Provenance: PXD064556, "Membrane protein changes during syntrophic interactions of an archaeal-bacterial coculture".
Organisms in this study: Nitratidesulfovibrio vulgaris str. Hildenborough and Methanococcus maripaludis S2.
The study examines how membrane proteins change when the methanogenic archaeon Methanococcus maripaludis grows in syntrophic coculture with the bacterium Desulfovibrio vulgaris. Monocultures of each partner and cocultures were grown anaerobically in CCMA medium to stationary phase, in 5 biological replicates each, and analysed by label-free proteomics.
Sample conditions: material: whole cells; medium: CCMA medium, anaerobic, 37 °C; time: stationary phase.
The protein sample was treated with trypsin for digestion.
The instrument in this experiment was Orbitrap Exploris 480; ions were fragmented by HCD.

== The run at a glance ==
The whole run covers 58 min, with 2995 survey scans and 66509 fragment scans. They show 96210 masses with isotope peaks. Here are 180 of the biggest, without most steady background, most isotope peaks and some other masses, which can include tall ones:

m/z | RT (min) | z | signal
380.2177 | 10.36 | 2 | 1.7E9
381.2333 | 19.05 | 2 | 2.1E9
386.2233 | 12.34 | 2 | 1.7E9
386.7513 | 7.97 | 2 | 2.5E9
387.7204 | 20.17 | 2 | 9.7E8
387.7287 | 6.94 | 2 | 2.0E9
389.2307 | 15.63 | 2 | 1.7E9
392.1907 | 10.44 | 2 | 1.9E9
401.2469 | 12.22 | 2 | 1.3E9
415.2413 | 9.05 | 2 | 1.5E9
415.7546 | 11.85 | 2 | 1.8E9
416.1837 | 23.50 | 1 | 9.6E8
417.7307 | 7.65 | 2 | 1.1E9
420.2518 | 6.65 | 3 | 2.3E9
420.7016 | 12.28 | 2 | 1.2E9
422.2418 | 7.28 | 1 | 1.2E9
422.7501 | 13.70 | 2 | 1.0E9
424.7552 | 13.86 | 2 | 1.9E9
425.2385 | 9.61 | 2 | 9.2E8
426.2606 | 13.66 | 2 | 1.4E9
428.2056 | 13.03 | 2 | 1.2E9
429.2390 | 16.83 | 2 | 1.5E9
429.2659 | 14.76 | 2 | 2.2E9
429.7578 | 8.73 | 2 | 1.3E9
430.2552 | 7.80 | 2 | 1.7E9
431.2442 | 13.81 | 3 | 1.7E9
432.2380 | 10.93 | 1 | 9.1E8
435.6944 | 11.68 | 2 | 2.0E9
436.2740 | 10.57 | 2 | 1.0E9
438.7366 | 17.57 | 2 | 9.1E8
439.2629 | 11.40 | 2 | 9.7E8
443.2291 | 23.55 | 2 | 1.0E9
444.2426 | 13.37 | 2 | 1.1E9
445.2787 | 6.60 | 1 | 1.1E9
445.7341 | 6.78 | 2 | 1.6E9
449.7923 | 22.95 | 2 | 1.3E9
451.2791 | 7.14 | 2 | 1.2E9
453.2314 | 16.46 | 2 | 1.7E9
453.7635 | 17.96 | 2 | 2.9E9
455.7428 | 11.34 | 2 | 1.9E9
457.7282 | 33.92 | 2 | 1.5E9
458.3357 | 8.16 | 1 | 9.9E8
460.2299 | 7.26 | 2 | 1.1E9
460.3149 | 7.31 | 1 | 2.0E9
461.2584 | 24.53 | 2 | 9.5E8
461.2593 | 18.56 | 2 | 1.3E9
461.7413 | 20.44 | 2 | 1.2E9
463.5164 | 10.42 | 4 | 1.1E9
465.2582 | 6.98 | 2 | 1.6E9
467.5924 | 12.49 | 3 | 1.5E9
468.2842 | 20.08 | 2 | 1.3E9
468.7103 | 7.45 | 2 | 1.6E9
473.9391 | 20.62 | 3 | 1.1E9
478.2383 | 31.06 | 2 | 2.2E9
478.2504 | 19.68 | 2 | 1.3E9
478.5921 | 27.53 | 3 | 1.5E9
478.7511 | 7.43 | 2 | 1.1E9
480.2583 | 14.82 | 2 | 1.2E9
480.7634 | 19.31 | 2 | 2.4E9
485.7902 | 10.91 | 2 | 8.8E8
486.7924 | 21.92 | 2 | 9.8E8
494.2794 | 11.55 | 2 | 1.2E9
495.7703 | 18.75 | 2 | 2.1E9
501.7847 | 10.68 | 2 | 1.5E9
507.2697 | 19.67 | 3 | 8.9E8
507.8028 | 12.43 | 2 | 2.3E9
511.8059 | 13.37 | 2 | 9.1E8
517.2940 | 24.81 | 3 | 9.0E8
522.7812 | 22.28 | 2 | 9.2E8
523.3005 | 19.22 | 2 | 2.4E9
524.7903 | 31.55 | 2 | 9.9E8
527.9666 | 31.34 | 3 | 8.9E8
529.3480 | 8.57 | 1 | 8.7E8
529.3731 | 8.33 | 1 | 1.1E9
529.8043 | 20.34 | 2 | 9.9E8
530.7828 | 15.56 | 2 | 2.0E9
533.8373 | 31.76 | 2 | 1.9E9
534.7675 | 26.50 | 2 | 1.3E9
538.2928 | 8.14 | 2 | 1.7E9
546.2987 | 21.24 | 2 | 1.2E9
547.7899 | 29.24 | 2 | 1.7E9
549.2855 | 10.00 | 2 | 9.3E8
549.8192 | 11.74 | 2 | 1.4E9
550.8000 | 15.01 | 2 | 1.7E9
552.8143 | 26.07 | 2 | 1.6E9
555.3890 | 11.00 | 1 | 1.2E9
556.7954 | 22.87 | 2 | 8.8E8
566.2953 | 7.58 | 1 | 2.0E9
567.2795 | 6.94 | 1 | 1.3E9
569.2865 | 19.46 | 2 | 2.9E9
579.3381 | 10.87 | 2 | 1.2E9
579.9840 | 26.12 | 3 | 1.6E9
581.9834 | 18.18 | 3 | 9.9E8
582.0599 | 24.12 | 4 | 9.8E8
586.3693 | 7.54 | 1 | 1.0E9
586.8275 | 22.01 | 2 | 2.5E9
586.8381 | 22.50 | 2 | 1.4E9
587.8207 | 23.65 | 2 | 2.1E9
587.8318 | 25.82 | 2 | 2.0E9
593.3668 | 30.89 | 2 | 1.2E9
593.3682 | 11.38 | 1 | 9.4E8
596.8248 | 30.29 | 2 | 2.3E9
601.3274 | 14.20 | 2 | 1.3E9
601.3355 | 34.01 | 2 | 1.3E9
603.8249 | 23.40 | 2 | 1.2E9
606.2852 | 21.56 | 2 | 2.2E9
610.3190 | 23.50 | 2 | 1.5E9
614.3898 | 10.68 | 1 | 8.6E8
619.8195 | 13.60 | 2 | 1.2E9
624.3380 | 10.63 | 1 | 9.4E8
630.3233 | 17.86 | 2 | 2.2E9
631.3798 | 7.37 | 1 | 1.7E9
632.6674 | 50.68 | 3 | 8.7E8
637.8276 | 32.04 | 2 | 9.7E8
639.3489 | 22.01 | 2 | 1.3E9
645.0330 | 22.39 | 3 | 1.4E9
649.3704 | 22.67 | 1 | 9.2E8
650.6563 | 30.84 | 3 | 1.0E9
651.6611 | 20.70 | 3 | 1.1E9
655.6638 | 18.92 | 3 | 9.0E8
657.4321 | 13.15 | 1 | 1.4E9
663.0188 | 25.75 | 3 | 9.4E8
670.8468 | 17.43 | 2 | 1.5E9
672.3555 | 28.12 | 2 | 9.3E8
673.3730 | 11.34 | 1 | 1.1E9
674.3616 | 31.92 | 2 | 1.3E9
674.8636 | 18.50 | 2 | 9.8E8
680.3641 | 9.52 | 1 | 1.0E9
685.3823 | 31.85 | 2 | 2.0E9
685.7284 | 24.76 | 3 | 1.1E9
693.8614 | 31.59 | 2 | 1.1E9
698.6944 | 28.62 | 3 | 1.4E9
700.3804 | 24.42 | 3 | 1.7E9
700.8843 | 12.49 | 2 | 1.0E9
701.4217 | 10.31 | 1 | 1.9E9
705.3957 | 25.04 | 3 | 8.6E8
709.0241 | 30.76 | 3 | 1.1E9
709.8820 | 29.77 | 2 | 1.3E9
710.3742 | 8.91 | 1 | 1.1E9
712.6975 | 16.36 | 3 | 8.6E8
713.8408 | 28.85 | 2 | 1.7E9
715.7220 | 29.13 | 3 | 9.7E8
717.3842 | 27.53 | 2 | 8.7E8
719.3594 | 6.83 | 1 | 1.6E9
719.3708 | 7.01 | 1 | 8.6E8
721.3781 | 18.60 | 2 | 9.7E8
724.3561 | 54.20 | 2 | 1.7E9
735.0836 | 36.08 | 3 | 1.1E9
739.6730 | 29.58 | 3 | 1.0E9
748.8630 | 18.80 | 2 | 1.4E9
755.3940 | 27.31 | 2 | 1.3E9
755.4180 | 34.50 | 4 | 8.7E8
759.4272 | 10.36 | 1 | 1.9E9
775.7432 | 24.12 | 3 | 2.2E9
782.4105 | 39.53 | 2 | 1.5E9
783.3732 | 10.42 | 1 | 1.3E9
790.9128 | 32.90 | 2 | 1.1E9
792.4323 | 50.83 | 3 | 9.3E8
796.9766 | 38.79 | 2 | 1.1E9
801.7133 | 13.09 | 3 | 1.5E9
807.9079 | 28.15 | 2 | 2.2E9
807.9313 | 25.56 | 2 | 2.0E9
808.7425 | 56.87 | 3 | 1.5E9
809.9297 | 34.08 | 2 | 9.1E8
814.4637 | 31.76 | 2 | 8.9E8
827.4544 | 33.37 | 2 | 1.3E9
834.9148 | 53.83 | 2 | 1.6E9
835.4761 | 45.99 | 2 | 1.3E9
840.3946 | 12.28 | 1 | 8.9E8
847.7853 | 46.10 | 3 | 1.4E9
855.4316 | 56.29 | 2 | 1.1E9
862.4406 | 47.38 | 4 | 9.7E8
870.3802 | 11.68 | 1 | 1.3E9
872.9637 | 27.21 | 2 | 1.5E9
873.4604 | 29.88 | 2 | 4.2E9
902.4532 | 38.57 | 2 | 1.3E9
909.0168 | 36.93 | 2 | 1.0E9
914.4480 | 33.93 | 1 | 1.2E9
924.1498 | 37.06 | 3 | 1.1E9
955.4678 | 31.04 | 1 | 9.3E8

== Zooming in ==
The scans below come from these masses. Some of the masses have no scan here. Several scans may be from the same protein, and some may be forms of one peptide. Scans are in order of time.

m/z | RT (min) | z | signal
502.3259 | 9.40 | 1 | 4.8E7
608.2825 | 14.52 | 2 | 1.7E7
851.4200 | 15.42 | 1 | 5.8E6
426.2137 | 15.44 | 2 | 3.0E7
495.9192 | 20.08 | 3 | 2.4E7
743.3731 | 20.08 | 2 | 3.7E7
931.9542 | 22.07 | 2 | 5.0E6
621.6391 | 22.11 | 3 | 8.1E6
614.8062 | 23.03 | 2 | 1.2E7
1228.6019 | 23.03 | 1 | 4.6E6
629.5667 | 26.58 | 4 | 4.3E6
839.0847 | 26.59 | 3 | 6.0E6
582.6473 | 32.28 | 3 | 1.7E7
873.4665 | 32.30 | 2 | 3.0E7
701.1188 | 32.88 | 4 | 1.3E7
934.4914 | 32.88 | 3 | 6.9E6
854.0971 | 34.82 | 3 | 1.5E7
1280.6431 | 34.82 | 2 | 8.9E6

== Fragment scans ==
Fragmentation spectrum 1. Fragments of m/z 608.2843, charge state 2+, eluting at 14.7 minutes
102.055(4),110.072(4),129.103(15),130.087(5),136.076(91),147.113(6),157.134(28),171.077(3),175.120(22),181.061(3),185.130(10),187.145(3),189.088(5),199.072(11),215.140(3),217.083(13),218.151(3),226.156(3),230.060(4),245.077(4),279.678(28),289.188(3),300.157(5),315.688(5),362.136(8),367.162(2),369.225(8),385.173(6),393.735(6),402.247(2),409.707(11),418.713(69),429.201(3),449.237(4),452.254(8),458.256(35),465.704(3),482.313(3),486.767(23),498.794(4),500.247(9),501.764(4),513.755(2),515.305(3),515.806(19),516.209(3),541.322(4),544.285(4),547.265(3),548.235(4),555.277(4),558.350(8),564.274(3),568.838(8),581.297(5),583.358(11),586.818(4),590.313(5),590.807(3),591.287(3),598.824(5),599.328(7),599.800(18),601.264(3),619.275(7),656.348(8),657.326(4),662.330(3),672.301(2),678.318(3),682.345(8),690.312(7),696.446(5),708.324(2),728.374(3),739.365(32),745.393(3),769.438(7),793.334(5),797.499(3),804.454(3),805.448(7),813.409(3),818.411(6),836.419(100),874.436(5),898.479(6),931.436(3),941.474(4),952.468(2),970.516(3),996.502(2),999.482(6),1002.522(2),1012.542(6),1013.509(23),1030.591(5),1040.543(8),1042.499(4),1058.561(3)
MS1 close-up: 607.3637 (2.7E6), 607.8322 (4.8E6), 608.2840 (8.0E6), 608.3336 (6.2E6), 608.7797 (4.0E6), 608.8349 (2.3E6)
Assigned peaks: 147.11 y(1) +K, 218.15 y(2) +A, 289.19 y(3) +A, 452.25 y(4) +Y, 581.30 y(5) +E, 682.35 y(6) +T, 739.37 y(7) +G, 836.42 y(8) +P, 418.71 y(8)(2+), 999.48 y(9) +Y, 500.25 y(9)(2+), 217.08 b(2) +ES, 129.10 y(1)-18, 130.09 y(1)-17, 564.27 y(5)-17, 818.41 y(8)-18, 409.71 y(8)-18(2+), 199.07 b(2)-18, 362.14 b(3)-18, 516.21 b(5)-18, 102.06 a(1), 189.09 a(2), 385.17 int PGTE, 548.24 int PGTEY, 619.28 int PGTEYA, 136.08 imm Y
Peptide call: ESYPGTEYAAK
Assignment confidence: 0.99
Likely interfering peptide: AIDELDRQVR (2+), giving 175.12 y(1), 185.13 b(2), 300.16 b(3), 402.25 y(3), 429.20 b(4), 558.35 y(4), 813.41 b(7), 941.47 b(8), 1040.54 b(9)

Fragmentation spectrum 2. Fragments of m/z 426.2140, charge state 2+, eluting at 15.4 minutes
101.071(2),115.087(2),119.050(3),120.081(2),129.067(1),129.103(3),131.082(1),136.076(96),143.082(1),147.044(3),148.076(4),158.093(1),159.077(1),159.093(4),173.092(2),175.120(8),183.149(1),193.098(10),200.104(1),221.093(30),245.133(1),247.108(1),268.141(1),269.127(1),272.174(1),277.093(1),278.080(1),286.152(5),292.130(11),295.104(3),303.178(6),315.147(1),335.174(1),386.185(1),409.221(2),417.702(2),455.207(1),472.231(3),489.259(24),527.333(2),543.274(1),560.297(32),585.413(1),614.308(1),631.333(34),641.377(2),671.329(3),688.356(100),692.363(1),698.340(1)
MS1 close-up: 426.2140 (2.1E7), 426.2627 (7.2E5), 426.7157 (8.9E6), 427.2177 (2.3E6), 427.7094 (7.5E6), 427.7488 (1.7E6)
Assigned peaks: 175.12 y(1) +R, 303.18 y(2) +Q, 489.26 y(3) +W, 560.30 y(4) +A, 631.33 y(5) +A, 688.36 y(6) +G, 221.09 b(2) +YG, 292.13 b(3) +A, 158.09 y(1)-17, 286.15 y(2)-17, 472.23 y(3)-17, 543.27 y(4)-17, 614.31 y(5)-17, 671.33 y(6)-17, 193.10 a(2), 417.70 precursor-17(2+), 115.09 int AA-28, 129.07 int GA, 143.08 int AA, 200.10 int GAA, 315.15 int WQ, 386.19 int AWQ, 101.07 imm Q, 136.08 imm Y, 159.09 imm W
Peptide call: YGAAWQR
Assignment confidence: 0.99

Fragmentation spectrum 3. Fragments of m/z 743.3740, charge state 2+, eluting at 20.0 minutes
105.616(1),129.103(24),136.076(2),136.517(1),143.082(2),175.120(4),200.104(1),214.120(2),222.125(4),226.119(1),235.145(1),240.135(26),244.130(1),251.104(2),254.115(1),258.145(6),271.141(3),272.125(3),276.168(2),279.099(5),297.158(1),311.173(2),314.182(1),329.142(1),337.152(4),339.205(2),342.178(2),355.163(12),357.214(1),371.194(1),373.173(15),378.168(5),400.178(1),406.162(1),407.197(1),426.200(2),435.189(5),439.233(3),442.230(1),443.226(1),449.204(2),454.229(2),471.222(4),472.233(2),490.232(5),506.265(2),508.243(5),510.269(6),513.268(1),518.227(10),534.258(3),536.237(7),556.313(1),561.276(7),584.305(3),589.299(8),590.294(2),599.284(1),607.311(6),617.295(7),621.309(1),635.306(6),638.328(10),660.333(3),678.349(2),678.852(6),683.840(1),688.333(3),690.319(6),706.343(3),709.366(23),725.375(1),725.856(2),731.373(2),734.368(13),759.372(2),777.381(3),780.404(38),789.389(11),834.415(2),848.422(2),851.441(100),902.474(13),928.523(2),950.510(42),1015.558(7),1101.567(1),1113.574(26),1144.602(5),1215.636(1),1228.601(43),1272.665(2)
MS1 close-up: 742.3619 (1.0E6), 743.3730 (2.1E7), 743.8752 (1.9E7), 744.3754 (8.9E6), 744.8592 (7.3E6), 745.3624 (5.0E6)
Assigned peaks: 175.12 y(1) +R, 276.17 y(2) +T, 439.23 y(3) +Y, 510.27 y(4) +A, 638.33 y(5) +Q, 709.37 y(6) +A, 780.40 y(7) +A, 851.44 y(8) +A, 950.51 y(9) +V, 1113.57 y(10) +Y, 1228.60 y(11) +D, 678.85 y(12)(2+) +K, 258.15 b(2) +EK, 373.17 b(3) +D, 536.24 b(4) +Y, 635.31 b(5) +V, 706.34 b(6) +A, 777.38 b(7) +A, 848.42 b(8) +A, 834.42 y(8)-17, 240.14 b(2)-18, 355.16 b(3)-18, 518.23 b(4)-18, 617.30 b(5)-18, 688.33 b(6)-18, 759.37 b(7)-18, 508.24 a(4), 607.31 a(5), 678.35 a(6), 734.37 precursor-18(2+), 200.10 int AQ, 244.13 int KD, 251.10 int DY-28, 279.10 int DY, 378.17 int DYV, 407.20 int KDY, 449.20 int DYVA, 506.27 int KDYV, 136.08 imm Y
Peptide call: EKDYVAAAQAYTR
Assignment confidence: 0.99
Likely interfering peptide: AAAGAEIIVEGNGASR (2+), giving 143.08 b(2), 214.12 b(3), 271.14 b(4), 342.18 b(5), 471.22 b(6), 561.28 y(6), 584.31 b(7), 690.32 y(7), 789.39 y(8), 902.47 y(9), 1015.56 y(10), 1144.60 y(11), 1215.64 y(12), 1272.67 y(13)

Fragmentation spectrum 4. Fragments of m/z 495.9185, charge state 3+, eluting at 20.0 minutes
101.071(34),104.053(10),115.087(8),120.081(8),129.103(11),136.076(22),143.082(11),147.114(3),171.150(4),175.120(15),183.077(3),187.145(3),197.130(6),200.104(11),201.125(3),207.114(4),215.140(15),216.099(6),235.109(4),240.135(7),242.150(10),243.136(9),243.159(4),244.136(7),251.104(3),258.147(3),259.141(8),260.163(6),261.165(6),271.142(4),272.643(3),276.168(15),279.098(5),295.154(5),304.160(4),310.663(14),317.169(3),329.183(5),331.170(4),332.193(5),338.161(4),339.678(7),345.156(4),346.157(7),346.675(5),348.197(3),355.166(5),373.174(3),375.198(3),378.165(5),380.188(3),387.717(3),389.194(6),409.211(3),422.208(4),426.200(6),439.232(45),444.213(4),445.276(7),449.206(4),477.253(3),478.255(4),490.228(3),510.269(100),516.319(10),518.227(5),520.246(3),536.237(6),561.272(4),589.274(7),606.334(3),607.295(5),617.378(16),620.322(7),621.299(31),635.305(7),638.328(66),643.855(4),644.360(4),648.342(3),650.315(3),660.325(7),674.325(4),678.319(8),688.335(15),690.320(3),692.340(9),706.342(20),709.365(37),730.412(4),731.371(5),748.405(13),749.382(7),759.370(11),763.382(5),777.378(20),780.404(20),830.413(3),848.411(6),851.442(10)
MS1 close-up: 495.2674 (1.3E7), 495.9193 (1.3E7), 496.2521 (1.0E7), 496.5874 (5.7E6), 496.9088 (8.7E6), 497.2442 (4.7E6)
Same neutral mass as scan 3, at another charge and at about the same time. Shared peaks include scan 3's y(1), y(2), y(3), y(4), y(5), y(6), y(7) and y(8).
Assigned peaks: 175.12 y(1) +R, 276.17 y(2) +T, 439.23 y(3) +Y, 510.27 y(4) +A, 638.33 y(5) +Q, 709.37 y(6) +A, 780.40 y(7) +A, 851.44 y(8) +A, 258.15 b(2) +EK, 373.17 b(3) +D, 536.24 b(4) +Y, 635.31 b(5) +V, 706.34 b(6) +A, 777.38 b(7) +A, 389.19 b(7)(2+), 848.41 b(8) +A, 259.14 y(2)-17, 422.21 y(3)-17, 620.32 y(5)-18, 621.30 y(5)-17, 310.66 y(5)-18(2+), 692.34 y(6)-17, 346.68 y(6)-17(2+), 763.38 y(7)-17, 240.14 b(2)-18, 355.17 b(3)-18, 518.23 b(4)-18, 688.34 b(6)-18, 759.37 b(7)-18, 380.19 b(7)-18(2+), 830.41 b(8)-18, 749.38 a(7), 115.09 int AA-28, 143.08 int AA, 200.10 int AQ, 207.11 int AY-28, 235.11 int AY, 242.15 int VAA, 251.10 int DY-28, 271.14 int AAQ, 279.10 int DY, 378.17 int DYV, 449.21 int DYVA, 101.07 imm Q, 136.08 imm Y
Peptide call: EKDYVAAAQAYTR
Assignment confidence: 0.99

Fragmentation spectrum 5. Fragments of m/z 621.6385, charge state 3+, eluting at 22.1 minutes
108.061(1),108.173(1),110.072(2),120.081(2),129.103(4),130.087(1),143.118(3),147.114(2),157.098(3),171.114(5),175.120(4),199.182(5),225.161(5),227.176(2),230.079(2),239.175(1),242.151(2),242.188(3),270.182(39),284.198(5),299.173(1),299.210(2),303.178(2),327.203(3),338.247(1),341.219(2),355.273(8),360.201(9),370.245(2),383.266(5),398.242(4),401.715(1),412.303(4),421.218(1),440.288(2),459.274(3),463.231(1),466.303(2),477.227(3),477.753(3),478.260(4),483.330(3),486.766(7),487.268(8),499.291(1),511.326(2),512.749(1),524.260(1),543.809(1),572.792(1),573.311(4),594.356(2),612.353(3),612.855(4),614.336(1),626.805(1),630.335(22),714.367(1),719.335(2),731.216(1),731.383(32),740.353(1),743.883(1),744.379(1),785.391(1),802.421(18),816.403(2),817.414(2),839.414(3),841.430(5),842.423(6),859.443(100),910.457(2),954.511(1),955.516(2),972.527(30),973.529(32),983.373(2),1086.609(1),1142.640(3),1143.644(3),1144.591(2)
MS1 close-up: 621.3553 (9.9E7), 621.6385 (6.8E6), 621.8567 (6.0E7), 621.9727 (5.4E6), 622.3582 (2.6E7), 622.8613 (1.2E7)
Assigned peaks: 147.11 y(1) +K, 740.35 y(6), 839.41 y(7) +V, 910.46 y(8) +A, 524.26 y(9)(2+) +H, 1144.59 y(10) +P, 572.79 y(10)(2+), 743.88 y(13)(2+) +KDV, 817.41 y(14)(2+) +F, 230.08 b(2) +DN, 719.34 b(6), 816.40 b(7) +P, 477.23 b(8)(2+) +H, 512.75 b(9)(2+) +A, 626.81 b(11)(2+) +VE, 129.10 y(1)-18, 130.09 y(1)-17, 110.07 imm H, 120.08 imm F, 744.38 y(13)(2+)+i
Peptide call: DNFKDVPHAVEYATEK
Assignment confidence: 0.90
Likely interfering peptide: VGILGATGNVGQR (2+), giving 157.10 b(2), 175.12 y(1), 270.18 b(3), 303.18 y(2), 360.20 y(3), 383.27 b(4), 440.29 b(5), 511.33 b(6), 573.31 y(5), 630.34 y(6), 731.38 y(7), 802.42 y(8), 859.44 y(9), 972.53 y(10), 1142.64 y(12)

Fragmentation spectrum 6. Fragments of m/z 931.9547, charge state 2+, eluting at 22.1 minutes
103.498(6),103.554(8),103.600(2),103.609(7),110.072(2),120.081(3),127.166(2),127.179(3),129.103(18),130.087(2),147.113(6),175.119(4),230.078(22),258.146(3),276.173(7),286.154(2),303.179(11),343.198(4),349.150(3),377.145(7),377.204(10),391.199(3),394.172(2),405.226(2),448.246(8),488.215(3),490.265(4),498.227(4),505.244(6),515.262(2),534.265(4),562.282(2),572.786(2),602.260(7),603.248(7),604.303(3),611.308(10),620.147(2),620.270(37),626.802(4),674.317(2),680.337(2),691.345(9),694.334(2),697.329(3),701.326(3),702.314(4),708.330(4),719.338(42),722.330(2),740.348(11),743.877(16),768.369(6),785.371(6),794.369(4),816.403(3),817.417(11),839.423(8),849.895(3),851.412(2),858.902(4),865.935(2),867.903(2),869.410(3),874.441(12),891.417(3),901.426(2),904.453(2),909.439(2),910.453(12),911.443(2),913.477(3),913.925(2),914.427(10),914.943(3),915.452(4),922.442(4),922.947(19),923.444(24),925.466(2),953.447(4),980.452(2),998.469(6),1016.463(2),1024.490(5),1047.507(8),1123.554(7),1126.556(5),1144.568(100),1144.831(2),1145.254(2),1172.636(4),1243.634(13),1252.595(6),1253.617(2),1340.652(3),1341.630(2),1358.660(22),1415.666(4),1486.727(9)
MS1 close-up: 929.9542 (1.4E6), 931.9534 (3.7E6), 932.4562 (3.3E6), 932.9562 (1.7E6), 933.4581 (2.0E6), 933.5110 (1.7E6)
The same neutral mass as scan 5, at another charge and at about the same time. Shared peaks include scan 5's y(1), y(6), y(7), y(8), y(10), y(10)(2+), y(13)(2+) and y(14)(2+).
Assigned peaks: 147.11 y(1) +K, 377.20 y(3) +TE, 448.25 y(4) +A, 611.31 y(5) +Y, 740.35 y(6) +E, 839.42 y(7) +V, 910.45 y(8) +A, 1047.51 y(9) +H, 1144.57 y(10) +P, 572.79 y(10)(2+), 1243.63 y(11) +V, 1358.66 y(12) +D, 743.88 y(13)(2+) +K, 817.42 y(14)(2+) +F, 874.44 y(15)(2+) +N, 230.08 b(2) +DN, 377.15 b(3) +F, 505.24 b(4) +K, 620.27 b(5) +D, 719.34 b(6) +V, 816.40 b(7) +P, 953.45 b(8) +H, 1024.49 b(9) +A, 1123.55 b(10) +V, 562.28 b(10)(2+), 1252.60 b(11) +E, 626.80 b(11)(2+), 1415.67 b(12) +Y, 708.33 b(12)(2+), 794.37 b(14)(2+) +AT, 858.90 b(15)(2+) +E, 129.10 y(1)-18, 130.09 y(1)-17, 258.15 y(2)-18, 722.33 y(6)-18, 515.26 y(9)-18(2+), 1126.56 y(10)-18, 1340.65 y(12)-18, 1341.63 y(12)-17, 865.94 y(15)-17(2+), 488.22 b(4)-17, 602.26 b(5)-18, 603.25 b(5)-17, 701.33 b(6)-18, 702.31 b(6)-17, 785.37 b(14)-18(2+), 849.90 b(15)-18(2+), 349.15 a(3), 691.35 a(6), 922.95 precursor-18(2+), 923.44 precursor-17(2+), 276.17 int FK, 343.20 int KDV, 391.20 int FKD, 405.23 int VPHA, 490.27 int FKDV, 534.27 int PHAVE, 697.33 int PHAVEY, 110.07 imm H, 120.08 imm F
Peptide call: DNFKDVPHAVEYATEK
Assignment confidence: 0.99

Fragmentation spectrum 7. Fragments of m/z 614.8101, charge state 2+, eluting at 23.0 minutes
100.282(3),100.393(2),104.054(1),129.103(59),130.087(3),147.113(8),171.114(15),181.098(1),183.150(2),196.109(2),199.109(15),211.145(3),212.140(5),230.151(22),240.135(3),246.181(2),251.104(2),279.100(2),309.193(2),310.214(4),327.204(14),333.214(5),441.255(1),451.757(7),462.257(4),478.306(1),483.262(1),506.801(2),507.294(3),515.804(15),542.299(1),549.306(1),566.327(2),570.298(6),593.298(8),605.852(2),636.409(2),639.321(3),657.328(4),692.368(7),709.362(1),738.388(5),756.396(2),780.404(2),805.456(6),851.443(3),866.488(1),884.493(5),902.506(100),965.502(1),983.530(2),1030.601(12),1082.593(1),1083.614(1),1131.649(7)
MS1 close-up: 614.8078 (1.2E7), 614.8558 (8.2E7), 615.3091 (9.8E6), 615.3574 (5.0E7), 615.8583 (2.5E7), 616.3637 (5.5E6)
Relative to scan 3, this peptide measures about 257.13 Da lighter. Recurring here: that scan's y(6), y(7) and y(8).
Assigned peaks: 709.36 y(6), 780.40 y(7) +A, 851.44 y(8) +A, 279.10 b(2) +DY, 251.10 a(2)
Peptide call: DYVAAAQAYTR
Assignment confidence: 0.90

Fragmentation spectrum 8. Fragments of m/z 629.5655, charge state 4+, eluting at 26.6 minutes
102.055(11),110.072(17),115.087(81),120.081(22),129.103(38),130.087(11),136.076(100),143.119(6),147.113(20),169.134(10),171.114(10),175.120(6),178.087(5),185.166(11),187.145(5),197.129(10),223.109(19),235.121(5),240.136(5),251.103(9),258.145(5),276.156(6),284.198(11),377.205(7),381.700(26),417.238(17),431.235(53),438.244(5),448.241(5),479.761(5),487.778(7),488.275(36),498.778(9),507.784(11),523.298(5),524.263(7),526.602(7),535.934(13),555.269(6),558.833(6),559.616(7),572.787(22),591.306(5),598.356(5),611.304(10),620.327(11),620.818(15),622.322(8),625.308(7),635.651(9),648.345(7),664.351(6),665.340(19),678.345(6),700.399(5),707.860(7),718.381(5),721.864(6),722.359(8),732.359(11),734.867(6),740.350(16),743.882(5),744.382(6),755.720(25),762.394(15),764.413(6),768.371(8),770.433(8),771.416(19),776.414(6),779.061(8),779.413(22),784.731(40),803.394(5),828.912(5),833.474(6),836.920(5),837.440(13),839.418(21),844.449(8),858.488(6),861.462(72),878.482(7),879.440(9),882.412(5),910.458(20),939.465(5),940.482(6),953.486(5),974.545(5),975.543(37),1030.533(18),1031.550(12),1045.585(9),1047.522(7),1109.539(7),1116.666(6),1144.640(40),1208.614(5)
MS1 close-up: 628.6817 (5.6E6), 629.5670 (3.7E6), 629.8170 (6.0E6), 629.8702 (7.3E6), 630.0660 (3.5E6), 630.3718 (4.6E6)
Compared with scan 6, the neutral mass is about 652.34 Da heavier. Shared peaks include scan 6's y(4), y(5), y(6), y(7), y(8), y(9), y(10)(2+) and y(13)(2+). Shifted by that mass: scan 6's b(2) to 882.41 (b(7) here).
Assigned peaks: 147.11 y(1) +K, 276.16 y(2) +E, 377.21 y(3) +T, 448.24 y(4) +A, 611.30 y(5) +Y, 740.35 y(6) +E, 839.42 y(7) +V, 910.46 y(8) +A, 1047.52 y(9) +H, 524.26 y(9)(2+), 572.79 y(10)(2+) +P, 622.32 y(11)(2+) +V, 743.88 y(13)(2+) +KD, 755.72 y(19)(3+), 784.73 y(20)(3+) +S, 251.10 b(2) +YS, 768.37 b(6), 882.41 b(7) +N, 734.87 b(12)(2+), 803.39 b(13)(2+) +H, 535.93 b(13)(3+), 559.62 b(14)(3+) +A, 635.65 b(16)(3+) +VE, 129.10 y(1)-18, 130.09 y(1)-17, 258.15 y(2)-18, 879.44 b(15)-18(2+), 223.11 a(2), 625.31 precursor-17(4+), 102.06 imm E, 110.07 imm H, 120.08 imm F, 136.08 imm Y, 744.38 y(13)(2+)+i
Peptide call: YSFVRDNFKDVPHAVEYATEK
Assignment confidence: 0.99

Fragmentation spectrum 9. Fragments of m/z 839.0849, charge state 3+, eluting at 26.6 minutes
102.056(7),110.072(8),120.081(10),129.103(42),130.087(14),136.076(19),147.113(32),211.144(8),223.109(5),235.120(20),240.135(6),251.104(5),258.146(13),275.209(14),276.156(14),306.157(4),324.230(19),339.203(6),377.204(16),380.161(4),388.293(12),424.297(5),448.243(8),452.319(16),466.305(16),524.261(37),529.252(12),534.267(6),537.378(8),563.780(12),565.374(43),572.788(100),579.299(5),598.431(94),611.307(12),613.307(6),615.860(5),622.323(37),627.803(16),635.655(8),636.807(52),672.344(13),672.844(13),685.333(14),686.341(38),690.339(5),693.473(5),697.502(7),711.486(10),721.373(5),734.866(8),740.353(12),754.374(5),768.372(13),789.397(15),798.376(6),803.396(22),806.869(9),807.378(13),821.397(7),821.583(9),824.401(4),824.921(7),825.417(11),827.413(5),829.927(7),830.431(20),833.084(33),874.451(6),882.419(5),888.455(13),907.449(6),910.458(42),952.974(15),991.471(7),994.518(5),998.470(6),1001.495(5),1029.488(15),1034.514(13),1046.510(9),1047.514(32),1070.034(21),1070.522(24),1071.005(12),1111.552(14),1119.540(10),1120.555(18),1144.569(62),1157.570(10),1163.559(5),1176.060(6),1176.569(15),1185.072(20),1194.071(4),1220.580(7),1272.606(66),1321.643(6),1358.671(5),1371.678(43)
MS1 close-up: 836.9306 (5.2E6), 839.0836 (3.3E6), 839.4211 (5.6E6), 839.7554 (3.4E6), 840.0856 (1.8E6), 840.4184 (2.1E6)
The same neutral mass as scan 8, at another charge and at about the same time. Recurring here: scan 8's y(4), y(5), y(6), y(8), y(9), y(9)(2+), y(10)(2+) and y(11)(2+).
Assigned peaks: 147.11 y(1) +K, 276.16 y(2) +E, 377.20 y(3) +T, 448.24 y(4) +A, 611.31 y(5) +Y, 306.16 y(5)(2+), 740.35 y(6) +E, 910.46 y(8) +AV, 1047.51 y(9) +H, 524.26 y(9)(2+), 1144.57 y(10) +P, 572.79 y(10)(2+), 622.32 y(11)(2+) +V, 1358.67 y(12) +D, 874.45 y(15)(2+) +NFK, 251.10 b(2) +YS, 768.37 b(6), 882.42 b(7) +N, 1029.49 b(8) +F, 1157.57 b(9) +K, 579.30 b(9)(2+), 1272.61 b(10) +D, 636.81 b(10)(2+), 1371.68 b(11) +V, 686.34 b(11)(2+), 734.87 b(12)(2+) +P, 803.40 b(13)(2+) +H, 888.46 b(15)(2+) +AV, 952.97 b(16)(2+) +E, 1034.51 b(17)(2+) +Y, 1070.03 b(18)(2+) +A, 1120.56 b(19)(2+) +T, 1185.07 b(20)(2+) +E, 129.10 y(1)-18, 130.09 y(1)-17, 258.15 y(2)-18, 821.40 y(7)-18, 563.78 y(10)-18(2+), 1001.50 y(17)-17(2+), 380.16 b(3)-18, 627.80 b(10)-18(2+), 1111.55 b(19)-18(2+), 1176.06 b(20)-18(2+), 223.11 a(2), 833.08 precursor-18(3+), 235.12 int PH, 534.27 int PHAVE, 102.06 imm E, 110.07 imm H, 120.08 imm F, 136.08 imm Y, 1176.57 b(20)-18(2+)+i
Peptide call: YSFVRDNFKDVPHAVEYATEK
Assignment confidence: 0.99

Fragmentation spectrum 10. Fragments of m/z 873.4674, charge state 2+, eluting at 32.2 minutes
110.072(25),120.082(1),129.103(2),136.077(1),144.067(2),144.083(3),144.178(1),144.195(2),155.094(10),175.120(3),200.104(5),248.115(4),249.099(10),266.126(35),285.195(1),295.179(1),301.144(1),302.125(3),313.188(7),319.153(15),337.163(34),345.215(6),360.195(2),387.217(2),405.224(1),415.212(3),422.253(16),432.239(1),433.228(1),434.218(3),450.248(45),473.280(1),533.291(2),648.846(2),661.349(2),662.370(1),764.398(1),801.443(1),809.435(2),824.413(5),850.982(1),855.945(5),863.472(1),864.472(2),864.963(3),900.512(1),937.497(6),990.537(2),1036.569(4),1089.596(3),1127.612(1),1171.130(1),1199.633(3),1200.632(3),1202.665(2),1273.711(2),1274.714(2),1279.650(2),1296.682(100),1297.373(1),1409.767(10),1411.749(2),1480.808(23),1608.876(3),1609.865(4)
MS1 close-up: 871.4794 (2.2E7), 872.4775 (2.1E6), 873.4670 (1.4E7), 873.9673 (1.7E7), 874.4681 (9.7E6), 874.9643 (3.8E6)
Assigned peaks: 175.12 y(1) +R, 434.22 y(4) +GMA, 533.29 y(5) +V, 661.35 y(6) +Q, 824.41 y(7) +Y, 937.50 y(8) +L, 1036.57 y(9) +V, 1199.63 y(10) +Y, 1296.68 y(11) +P, 648.85 y(11)(2+), 1409.77 y(12) +I, 1480.81 y(13) +A, 1608.88 y(14) +Q, 266.13 b(2) +HQ, 337.16 b(3) +A, 450.25 b(4) +I, 809.44 b(7) +PYV, 405.22 b(7)(2+), 1279.65 y(11)-17, 248.12 b(2)-18, 249.10 b(2)-17, 319.15 b(3)-18, 432.24 b(4)-18, 422.25 a(4), 200.10 int QA, 313.19 int QAI, 360.20 int PYV, 473.28 int IPYV, 764.40 int PYVLYQ, 110.07 imm H, 136.08 imm Y, 1200.63 y(10)+i, 1609.87 y(14)+i
Peptide call: HQAIPYVLYQVGMAR
Assignment confidence: 0.99

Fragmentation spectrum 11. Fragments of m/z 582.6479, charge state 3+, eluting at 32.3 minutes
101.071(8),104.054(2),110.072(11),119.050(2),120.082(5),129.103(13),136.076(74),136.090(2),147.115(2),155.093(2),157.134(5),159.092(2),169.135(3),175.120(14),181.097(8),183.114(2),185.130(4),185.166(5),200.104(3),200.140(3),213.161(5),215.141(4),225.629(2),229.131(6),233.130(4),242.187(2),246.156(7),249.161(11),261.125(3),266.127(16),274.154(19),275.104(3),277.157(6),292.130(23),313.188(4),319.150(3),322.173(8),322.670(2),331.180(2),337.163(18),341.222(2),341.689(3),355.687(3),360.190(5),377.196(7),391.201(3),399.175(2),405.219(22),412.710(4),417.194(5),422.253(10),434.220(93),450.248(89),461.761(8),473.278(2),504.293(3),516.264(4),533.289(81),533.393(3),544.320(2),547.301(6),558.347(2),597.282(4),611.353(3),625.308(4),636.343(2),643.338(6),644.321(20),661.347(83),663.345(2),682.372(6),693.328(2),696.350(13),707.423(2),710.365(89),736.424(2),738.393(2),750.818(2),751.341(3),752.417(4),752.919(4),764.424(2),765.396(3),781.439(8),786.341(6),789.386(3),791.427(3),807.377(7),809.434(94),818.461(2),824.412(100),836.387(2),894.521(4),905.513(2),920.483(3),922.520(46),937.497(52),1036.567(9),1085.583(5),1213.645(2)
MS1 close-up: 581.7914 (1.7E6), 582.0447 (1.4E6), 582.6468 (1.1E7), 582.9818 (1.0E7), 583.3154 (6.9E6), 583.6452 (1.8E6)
The same neutral mass as scan 10, at another charge and at about the same time. Shared peaks include scan 10's b(7)(2+), y(1), y(4), y(5), y(6), y(7), y(8) and y(9).
Assigned peaks: 175.12 y(1) +R, 246.16 y(2) +A, 377.20 y(3) +M, 434.22 y(4) +G, 533.29 y(5) +V, 661.35 y(6) +Q, 331.18 y(6)(2+), 824.41 y(7) +Y, 412.71 y(7)(2+), 937.50 y(8) +L, 1036.57 y(9) +V, 266.13 b(2) +HQ, 337.16 b(3) +A, 450.25 b(4) +I, 225.63 b(4)(2+), 547.30 b(5) +P, 274.15 b(5)(2+), 710.37 b(6) +Y, 355.69 b(6)(2+), 809.43 b(7) +V, 405.22 b(7)(2+), 922.52 b(8) +L, 461.76 b(8)(2+), 1085.58 b(9) +Y, 1213.65 b(10) +Q, 229.13 y(2)-17, 417.19 y(4)-17, 516.26 y(5)-17, 644.32 y(6)-17, 319.15 b(3)-18, 791.43 b(7)-18, 422.25 a(4), 682.37 a(6), 781.44 a(7), 894.52 a(8), 157.13 int AI-28, 185.13 int AI, 185.17 int VL-28, 200.10 int QA, 213.16 int VL, 233.13 int PY-28, 249.16 int LY-28, 261.13 int PY, 277.16 int LY, 292.13 int YQ, 313.19 int QAI, 391.20 int YQV, 473.28 int IPYV, 636.34 int PYVLY, 101.07 imm Q, 104.05 imm M, 110.07 imm H, 136.08 imm Y
Peptide call: HQAIPYVLYQVGMAR
Assignment confidence: 0.99

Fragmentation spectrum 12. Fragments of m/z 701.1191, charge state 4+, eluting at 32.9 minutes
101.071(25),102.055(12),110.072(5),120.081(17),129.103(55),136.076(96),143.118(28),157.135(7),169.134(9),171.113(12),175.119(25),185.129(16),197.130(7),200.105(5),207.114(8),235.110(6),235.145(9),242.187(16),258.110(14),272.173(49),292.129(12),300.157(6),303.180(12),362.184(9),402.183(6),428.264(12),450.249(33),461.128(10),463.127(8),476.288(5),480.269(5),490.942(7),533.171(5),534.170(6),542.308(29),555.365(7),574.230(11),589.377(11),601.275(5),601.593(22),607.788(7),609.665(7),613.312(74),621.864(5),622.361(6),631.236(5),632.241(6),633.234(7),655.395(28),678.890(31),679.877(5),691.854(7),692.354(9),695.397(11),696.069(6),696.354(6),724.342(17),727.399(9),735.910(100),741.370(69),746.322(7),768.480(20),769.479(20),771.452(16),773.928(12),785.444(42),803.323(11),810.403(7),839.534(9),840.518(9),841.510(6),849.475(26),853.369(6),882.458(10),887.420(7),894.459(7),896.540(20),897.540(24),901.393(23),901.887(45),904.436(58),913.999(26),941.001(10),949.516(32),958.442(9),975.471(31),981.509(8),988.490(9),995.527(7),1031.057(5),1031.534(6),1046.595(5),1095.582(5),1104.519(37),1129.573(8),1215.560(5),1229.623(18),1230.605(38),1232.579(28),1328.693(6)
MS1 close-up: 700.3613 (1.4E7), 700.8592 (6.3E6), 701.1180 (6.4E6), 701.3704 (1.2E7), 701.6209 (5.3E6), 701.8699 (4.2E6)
Assigned peaks: 175.12 y(1) +R, 303.18 y(2) +Q, 450.25 y(3) +F, 613.31 y(4) +Y, 741.37 y(5) +Q, 904.44 y(6) +Y, 975.47 y(7) +A, 1104.52 y(8) +E, 1232.58 y(9) +Q, 242.19 b(2) +LK, 476.29 b(4) +SF, 589.38 b(5) +I, 1046.60 b(9), 621.86 b(11)(2+) +PV, 678.89 b(12)(2+) +N, 735.91 b(13)(2+) +N, 490.94 b(13)(3+), 785.44 b(14)(2+) +V, 849.48 b(15)(2+) +Q, 914.00 b(16)(2+) +E, 609.67 b(16)(3+), 949.52 b(17)(2+) +A, 1031.06 b(18)(2+) +Y, 724.34 y(5)-17, 958.44 y(7)-17, 1215.56 y(9)-17, 607.79 y(9)-18(2+), 727.40 b(13)-17(2+), 941.00 b(17)-17(2+), 169.13 int PV-28, 197.13 int PV, 207.11 int SF-28, 235.11 int SF, 258.11 int QE, 292.13 int YQ, 101.07 imm Q, 102.06 imm E, 120.08 imm F, 136.08 imm Y, 622.36 b(11)(2+)+i
Peptide call: LKSFISVDRPVNNVQEAYQYFQR
Assignment confidence: 0.99

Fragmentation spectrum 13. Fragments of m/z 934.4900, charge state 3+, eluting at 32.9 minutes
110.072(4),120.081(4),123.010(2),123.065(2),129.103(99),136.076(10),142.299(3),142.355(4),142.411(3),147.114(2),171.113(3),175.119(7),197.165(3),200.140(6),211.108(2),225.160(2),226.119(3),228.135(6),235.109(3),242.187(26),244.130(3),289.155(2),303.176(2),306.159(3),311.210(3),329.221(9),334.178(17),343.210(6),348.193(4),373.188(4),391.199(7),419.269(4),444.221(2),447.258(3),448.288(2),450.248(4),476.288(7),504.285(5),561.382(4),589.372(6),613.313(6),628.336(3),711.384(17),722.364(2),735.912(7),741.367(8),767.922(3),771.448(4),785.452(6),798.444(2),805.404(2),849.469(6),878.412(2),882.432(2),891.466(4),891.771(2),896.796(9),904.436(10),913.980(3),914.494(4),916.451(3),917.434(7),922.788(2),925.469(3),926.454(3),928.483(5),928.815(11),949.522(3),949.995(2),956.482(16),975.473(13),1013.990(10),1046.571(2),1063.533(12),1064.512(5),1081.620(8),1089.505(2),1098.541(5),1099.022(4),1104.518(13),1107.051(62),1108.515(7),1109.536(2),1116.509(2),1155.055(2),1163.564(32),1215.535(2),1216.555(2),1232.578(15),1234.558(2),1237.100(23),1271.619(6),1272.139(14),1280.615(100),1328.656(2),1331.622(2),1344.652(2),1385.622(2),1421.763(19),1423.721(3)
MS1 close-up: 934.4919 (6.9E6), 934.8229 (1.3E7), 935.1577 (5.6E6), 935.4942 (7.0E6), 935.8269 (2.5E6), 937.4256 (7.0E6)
Same neutral mass as scan 12, in a different charge state and at about the same time. Shared peaks include that scan's y(2), y(3), y(4), y(5), y(6), y(7), y(8) and y(9).
Assigned peaks: 175.12 y(1) +R, 303.18 y(2) +Q, 450.25 y(3) +F, 613.31 y(4) +Y, 741.37 y(5) +Q, 904.44 y(6) +Y, 975.47 y(7) +A, 1104.52 y(8) +E, 1232.58 y(9) +Q, 1331.62 y(10) +V, 878.41 y(14)(2+), 956.48 y(15)(2+) +R, 1013.99 y(16)(2+) +D, 1063.53 y(17)(2+) +V, 1107.05 y(18)(2+) +S, 1163.56 y(19)(2+) +I, 1237.10 y(20)(2+) +F, 1280.62 y(21)(2+) +S, 896.80 y(22)(3+) +K, 242.19 b(2) +LK, 329.22 b(3) +S, 476.29 b(4) +F, 589.37 b(5) +I, 735.91 b(13)(2+), 785.45 b(14)(2+) +V, 849.47 b(15)(2+) +Q, 913.98 b(16)(2+) +E, 949.52 b(17)(2+) +A, 1215.54 y(9)-17, 1098.54 y(18)-17(2+), 1155.06 y(19)-17(2+), 1271.62 y(21)-18(2+), 1272.14 y(21)-17(2+), 225.16 b(2)-17, 311.21 b(3)-18, 561.38 a(5), 928.48 precursor-18(3+), 928.82 precursor-17(3+), 200.14 int VQ-28, 228.14 int VQ, 235.11 int SF, 348.19 int SFI, 447.26 int FISV, 120.08 imm F, 136.08 imm Y
Peptide call: LKSFISVDRPVNNVQEAYQYFQR
Assignment confidence: 0.99

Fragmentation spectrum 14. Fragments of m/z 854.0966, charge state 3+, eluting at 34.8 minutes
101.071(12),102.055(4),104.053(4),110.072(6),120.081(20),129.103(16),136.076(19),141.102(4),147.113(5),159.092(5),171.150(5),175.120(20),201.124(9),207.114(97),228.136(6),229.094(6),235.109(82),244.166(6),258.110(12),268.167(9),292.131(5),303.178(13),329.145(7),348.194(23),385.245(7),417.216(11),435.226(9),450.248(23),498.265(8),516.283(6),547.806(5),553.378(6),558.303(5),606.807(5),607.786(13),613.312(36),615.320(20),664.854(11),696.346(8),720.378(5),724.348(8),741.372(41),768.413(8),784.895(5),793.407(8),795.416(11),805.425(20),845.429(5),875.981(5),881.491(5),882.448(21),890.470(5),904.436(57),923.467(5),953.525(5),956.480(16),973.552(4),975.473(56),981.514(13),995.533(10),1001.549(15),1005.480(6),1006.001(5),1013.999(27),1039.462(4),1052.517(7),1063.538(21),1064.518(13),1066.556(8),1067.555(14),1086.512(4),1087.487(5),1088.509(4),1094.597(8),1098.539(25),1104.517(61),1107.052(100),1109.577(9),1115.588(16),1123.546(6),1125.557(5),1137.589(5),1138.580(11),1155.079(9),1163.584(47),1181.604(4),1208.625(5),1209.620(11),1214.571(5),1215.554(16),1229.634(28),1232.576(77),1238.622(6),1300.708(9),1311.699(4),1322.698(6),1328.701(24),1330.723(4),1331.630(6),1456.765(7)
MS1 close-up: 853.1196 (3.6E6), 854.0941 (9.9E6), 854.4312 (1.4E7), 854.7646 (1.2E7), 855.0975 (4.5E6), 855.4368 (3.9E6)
Relative to scan 12, the neutral mass is about 241.18 Da lighter. Recurring here: that scan's y(2), y(3), y(4), y(5), y(6), y(7), y(8) and y(9). Moved by the same mass, divided by the ion's charge: that scan's b(4) to 235.11 (b(2) here), b(5) to 348.19 (b(3) here), b(9) to 805.43 (b(7) here), b(12)(2+) to 558.30 (b(10)(2+) here), b(13)(2+) to 615.32 (b(11)(2+) here).
Assigned peaks: 175.12 y(1) +R, 303.18 y(2) +Q, 450.25 y(3) +F, 613.31 y(4) +Y, 741.37 y(5) +Q, 904.44 y(6) +Y, 975.47 y(7) +A, 1104.52 y(8) +E, 1232.58 y(9) +Q, 956.48 y(15)(2+), 1014.00 y(16)(2+) +D, 1063.54 y(17)(2+) +V, 1107.05 y(18)(2+) +S, 1163.58 y(19)(2+) +I, 235.11 b(2) +SF, 348.19 b(3) +I, 435.23 b(4) +S, 805.43 b(7) +VDR, 1001.55 b(9) +PV, 1115.59 b(10) +N, 558.30 b(10)(2+), 1229.63 b(11) +N, 615.32 b(11)(2+), 1328.70 b(12) +V, 664.85 b(12)(2+), 1456.77 b(13) +Q, 793.41 b(14)(2+) +E, 724.35 y(5)-17, 1086.51 y(8)-18, 1087.49 y(8)-17, 1214.57 y(9)-18, 1215.55 y(9)-17, 607.79 y(9)-18(2+), 1005.48 y(16)-17(2+), 1098.54 y(18)-17(2+), 1155.08 y(19)-17(2+), 417.22 b(4)-18, 516.28 b(5)-18, 606.81 b(11)-17(2+), 720.38 b(13)-17(2+), 784.90 b(14)-17(2+), 207.11 a(2), 973.55 a(9), 1300.71 a(12), 201.12 int IS, 228.14 int VQ, 229.09 int NN, 258.11 int QE, 292.13 int YQ, 329.15 int QEA, 101.07 imm Q, 102.06 imm E, 120.08 imm F, 136.08 imm Y
Peptide call: SFISVDRPVNNVQEAYQYFQR
Assignment confidence: 0.99

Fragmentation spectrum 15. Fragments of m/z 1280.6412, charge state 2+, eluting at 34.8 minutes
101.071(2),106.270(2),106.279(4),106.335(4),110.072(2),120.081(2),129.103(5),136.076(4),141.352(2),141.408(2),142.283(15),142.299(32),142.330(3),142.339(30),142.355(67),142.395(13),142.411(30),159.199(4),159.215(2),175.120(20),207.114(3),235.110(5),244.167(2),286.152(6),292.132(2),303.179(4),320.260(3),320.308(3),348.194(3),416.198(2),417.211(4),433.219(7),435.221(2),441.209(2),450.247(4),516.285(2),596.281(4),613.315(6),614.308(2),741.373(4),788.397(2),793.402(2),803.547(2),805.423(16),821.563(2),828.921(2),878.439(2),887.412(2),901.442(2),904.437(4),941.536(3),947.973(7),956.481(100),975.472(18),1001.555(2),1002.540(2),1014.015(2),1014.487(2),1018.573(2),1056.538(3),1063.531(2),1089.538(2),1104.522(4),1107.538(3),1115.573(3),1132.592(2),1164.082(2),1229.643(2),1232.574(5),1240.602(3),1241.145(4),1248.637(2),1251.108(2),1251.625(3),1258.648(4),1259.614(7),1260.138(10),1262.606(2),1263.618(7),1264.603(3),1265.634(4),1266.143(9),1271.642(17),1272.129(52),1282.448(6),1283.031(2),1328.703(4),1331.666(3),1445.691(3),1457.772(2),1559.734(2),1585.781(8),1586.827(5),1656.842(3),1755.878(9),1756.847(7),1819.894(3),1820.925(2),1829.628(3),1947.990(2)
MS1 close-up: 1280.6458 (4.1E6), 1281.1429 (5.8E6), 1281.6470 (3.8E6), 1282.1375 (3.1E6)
Same neutral mass as scan 14, in a different charge state and at about the same time. The peaks in common include that scan's y(4), y(5), y(6), y(7), y(8), y(9), y(15)(2+) and y(17)(2+).
Assigned peaks: 175.12 y(1) +R, 303.18 y(2) +Q, 450.25 y(3) +F, 613.32 y(4) +Y, 741.37 y(5) +Q, 904.44 y(6) +Y, 975.47 y(7) +A, 1104.52 y(8) +E, 1232.57 y(9) +Q, 1331.67 y(10) +V, 1445.69 y(11) +N, 1559.73 y(12) +N, 1755.88 y(14) +PV, 878.44 y(14)(2+), 956.48 y(15)(2+) +R, 1063.53 y(17)(2+) +VD, 235.11 b(2) +SF, 348.19 b(3) +I, 435.22 b(4) +S, 805.42 b(7) +VDR, 1001.56 b(9) +PV, 1115.57 b(10) +N, 1229.64 b(11) +N, 1328.70 b(12) +V, 1585.78 b(14) +QE, 793.40 b(14)(2+), 1656.84 b(15) +A, 828.92 b(15)(2+), 1819.89 b(16) +Y, 1947.99 b(17) +Q, 286.15 y(2)-17, 433.22 y(3)-17, 596.28 y(4)-17, 887.41 y(6)-17, 947.97 y(15)-17(2+), 417.21 b(4)-18, 516.29 b(5)-18, 788.40 b(7)-17, 901.44 b(16)-18(2+), 207.11 a(2), 1271.64 precursor-18(2+), 1272.13 precursor-17(2+), 292.13 int YQ, 101.07 imm Q, 120.08 imm F, 136.08 imm Y
Peptide call: SFISVDRPVNNVQEAYQYFQR
Assignment confidence: 0.99

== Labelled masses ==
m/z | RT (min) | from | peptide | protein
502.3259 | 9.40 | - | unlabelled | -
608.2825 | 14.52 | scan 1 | ESYPGTEYAAK | bamD
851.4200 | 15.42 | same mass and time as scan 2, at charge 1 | YGAAWQR | bamD
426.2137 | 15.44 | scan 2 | YGAAWQR | bamD
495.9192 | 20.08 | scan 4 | EKDYVAAAQAYTR | bamD
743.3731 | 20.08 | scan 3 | EKDYVAAAQAYTR | bamD
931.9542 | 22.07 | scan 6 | DNFKDVPHAVEYATEK | bamD
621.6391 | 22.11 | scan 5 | DNFKDVPHAVEYATEK | bamD
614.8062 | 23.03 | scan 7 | DYVAAAQAYTR | bamD
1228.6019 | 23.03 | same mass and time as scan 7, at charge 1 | DYVAAAQAYTR | bamD
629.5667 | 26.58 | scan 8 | YSFVRDNFKDVPHAVEYATEK | bamD
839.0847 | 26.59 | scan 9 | YSFVRDNFKDVPHAVEYATEK | bamD
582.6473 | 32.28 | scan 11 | HQAIPYVLYQVGMAR | bamD
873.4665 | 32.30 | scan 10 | HQAIPYVLYQVGMAR | bamD
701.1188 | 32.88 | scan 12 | LKSFISVDRPVNNVQEAYQYFQR | bamD
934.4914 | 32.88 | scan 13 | LKSFISVDRPVNNVQEAYQYFQR | bamD
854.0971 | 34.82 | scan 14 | SFISVDRPVNNVQEAYQYFQR | bamD
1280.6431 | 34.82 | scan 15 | SFISVDRPVNNVQEAYQYFQR | bamD

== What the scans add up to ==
- Scans 1, 2, 3, 4, 5, 6, 7, 8, 9, 10, 11, 12, 13, 14 and 15: 9 peptides of Outer membrane protein assembly factor BamD (bamD, Q72B03, Nitratidesulfovibrio vulgaris). These scans cover residues 66-78, 123-160, 163-173 and 202-229 of its 260 residues.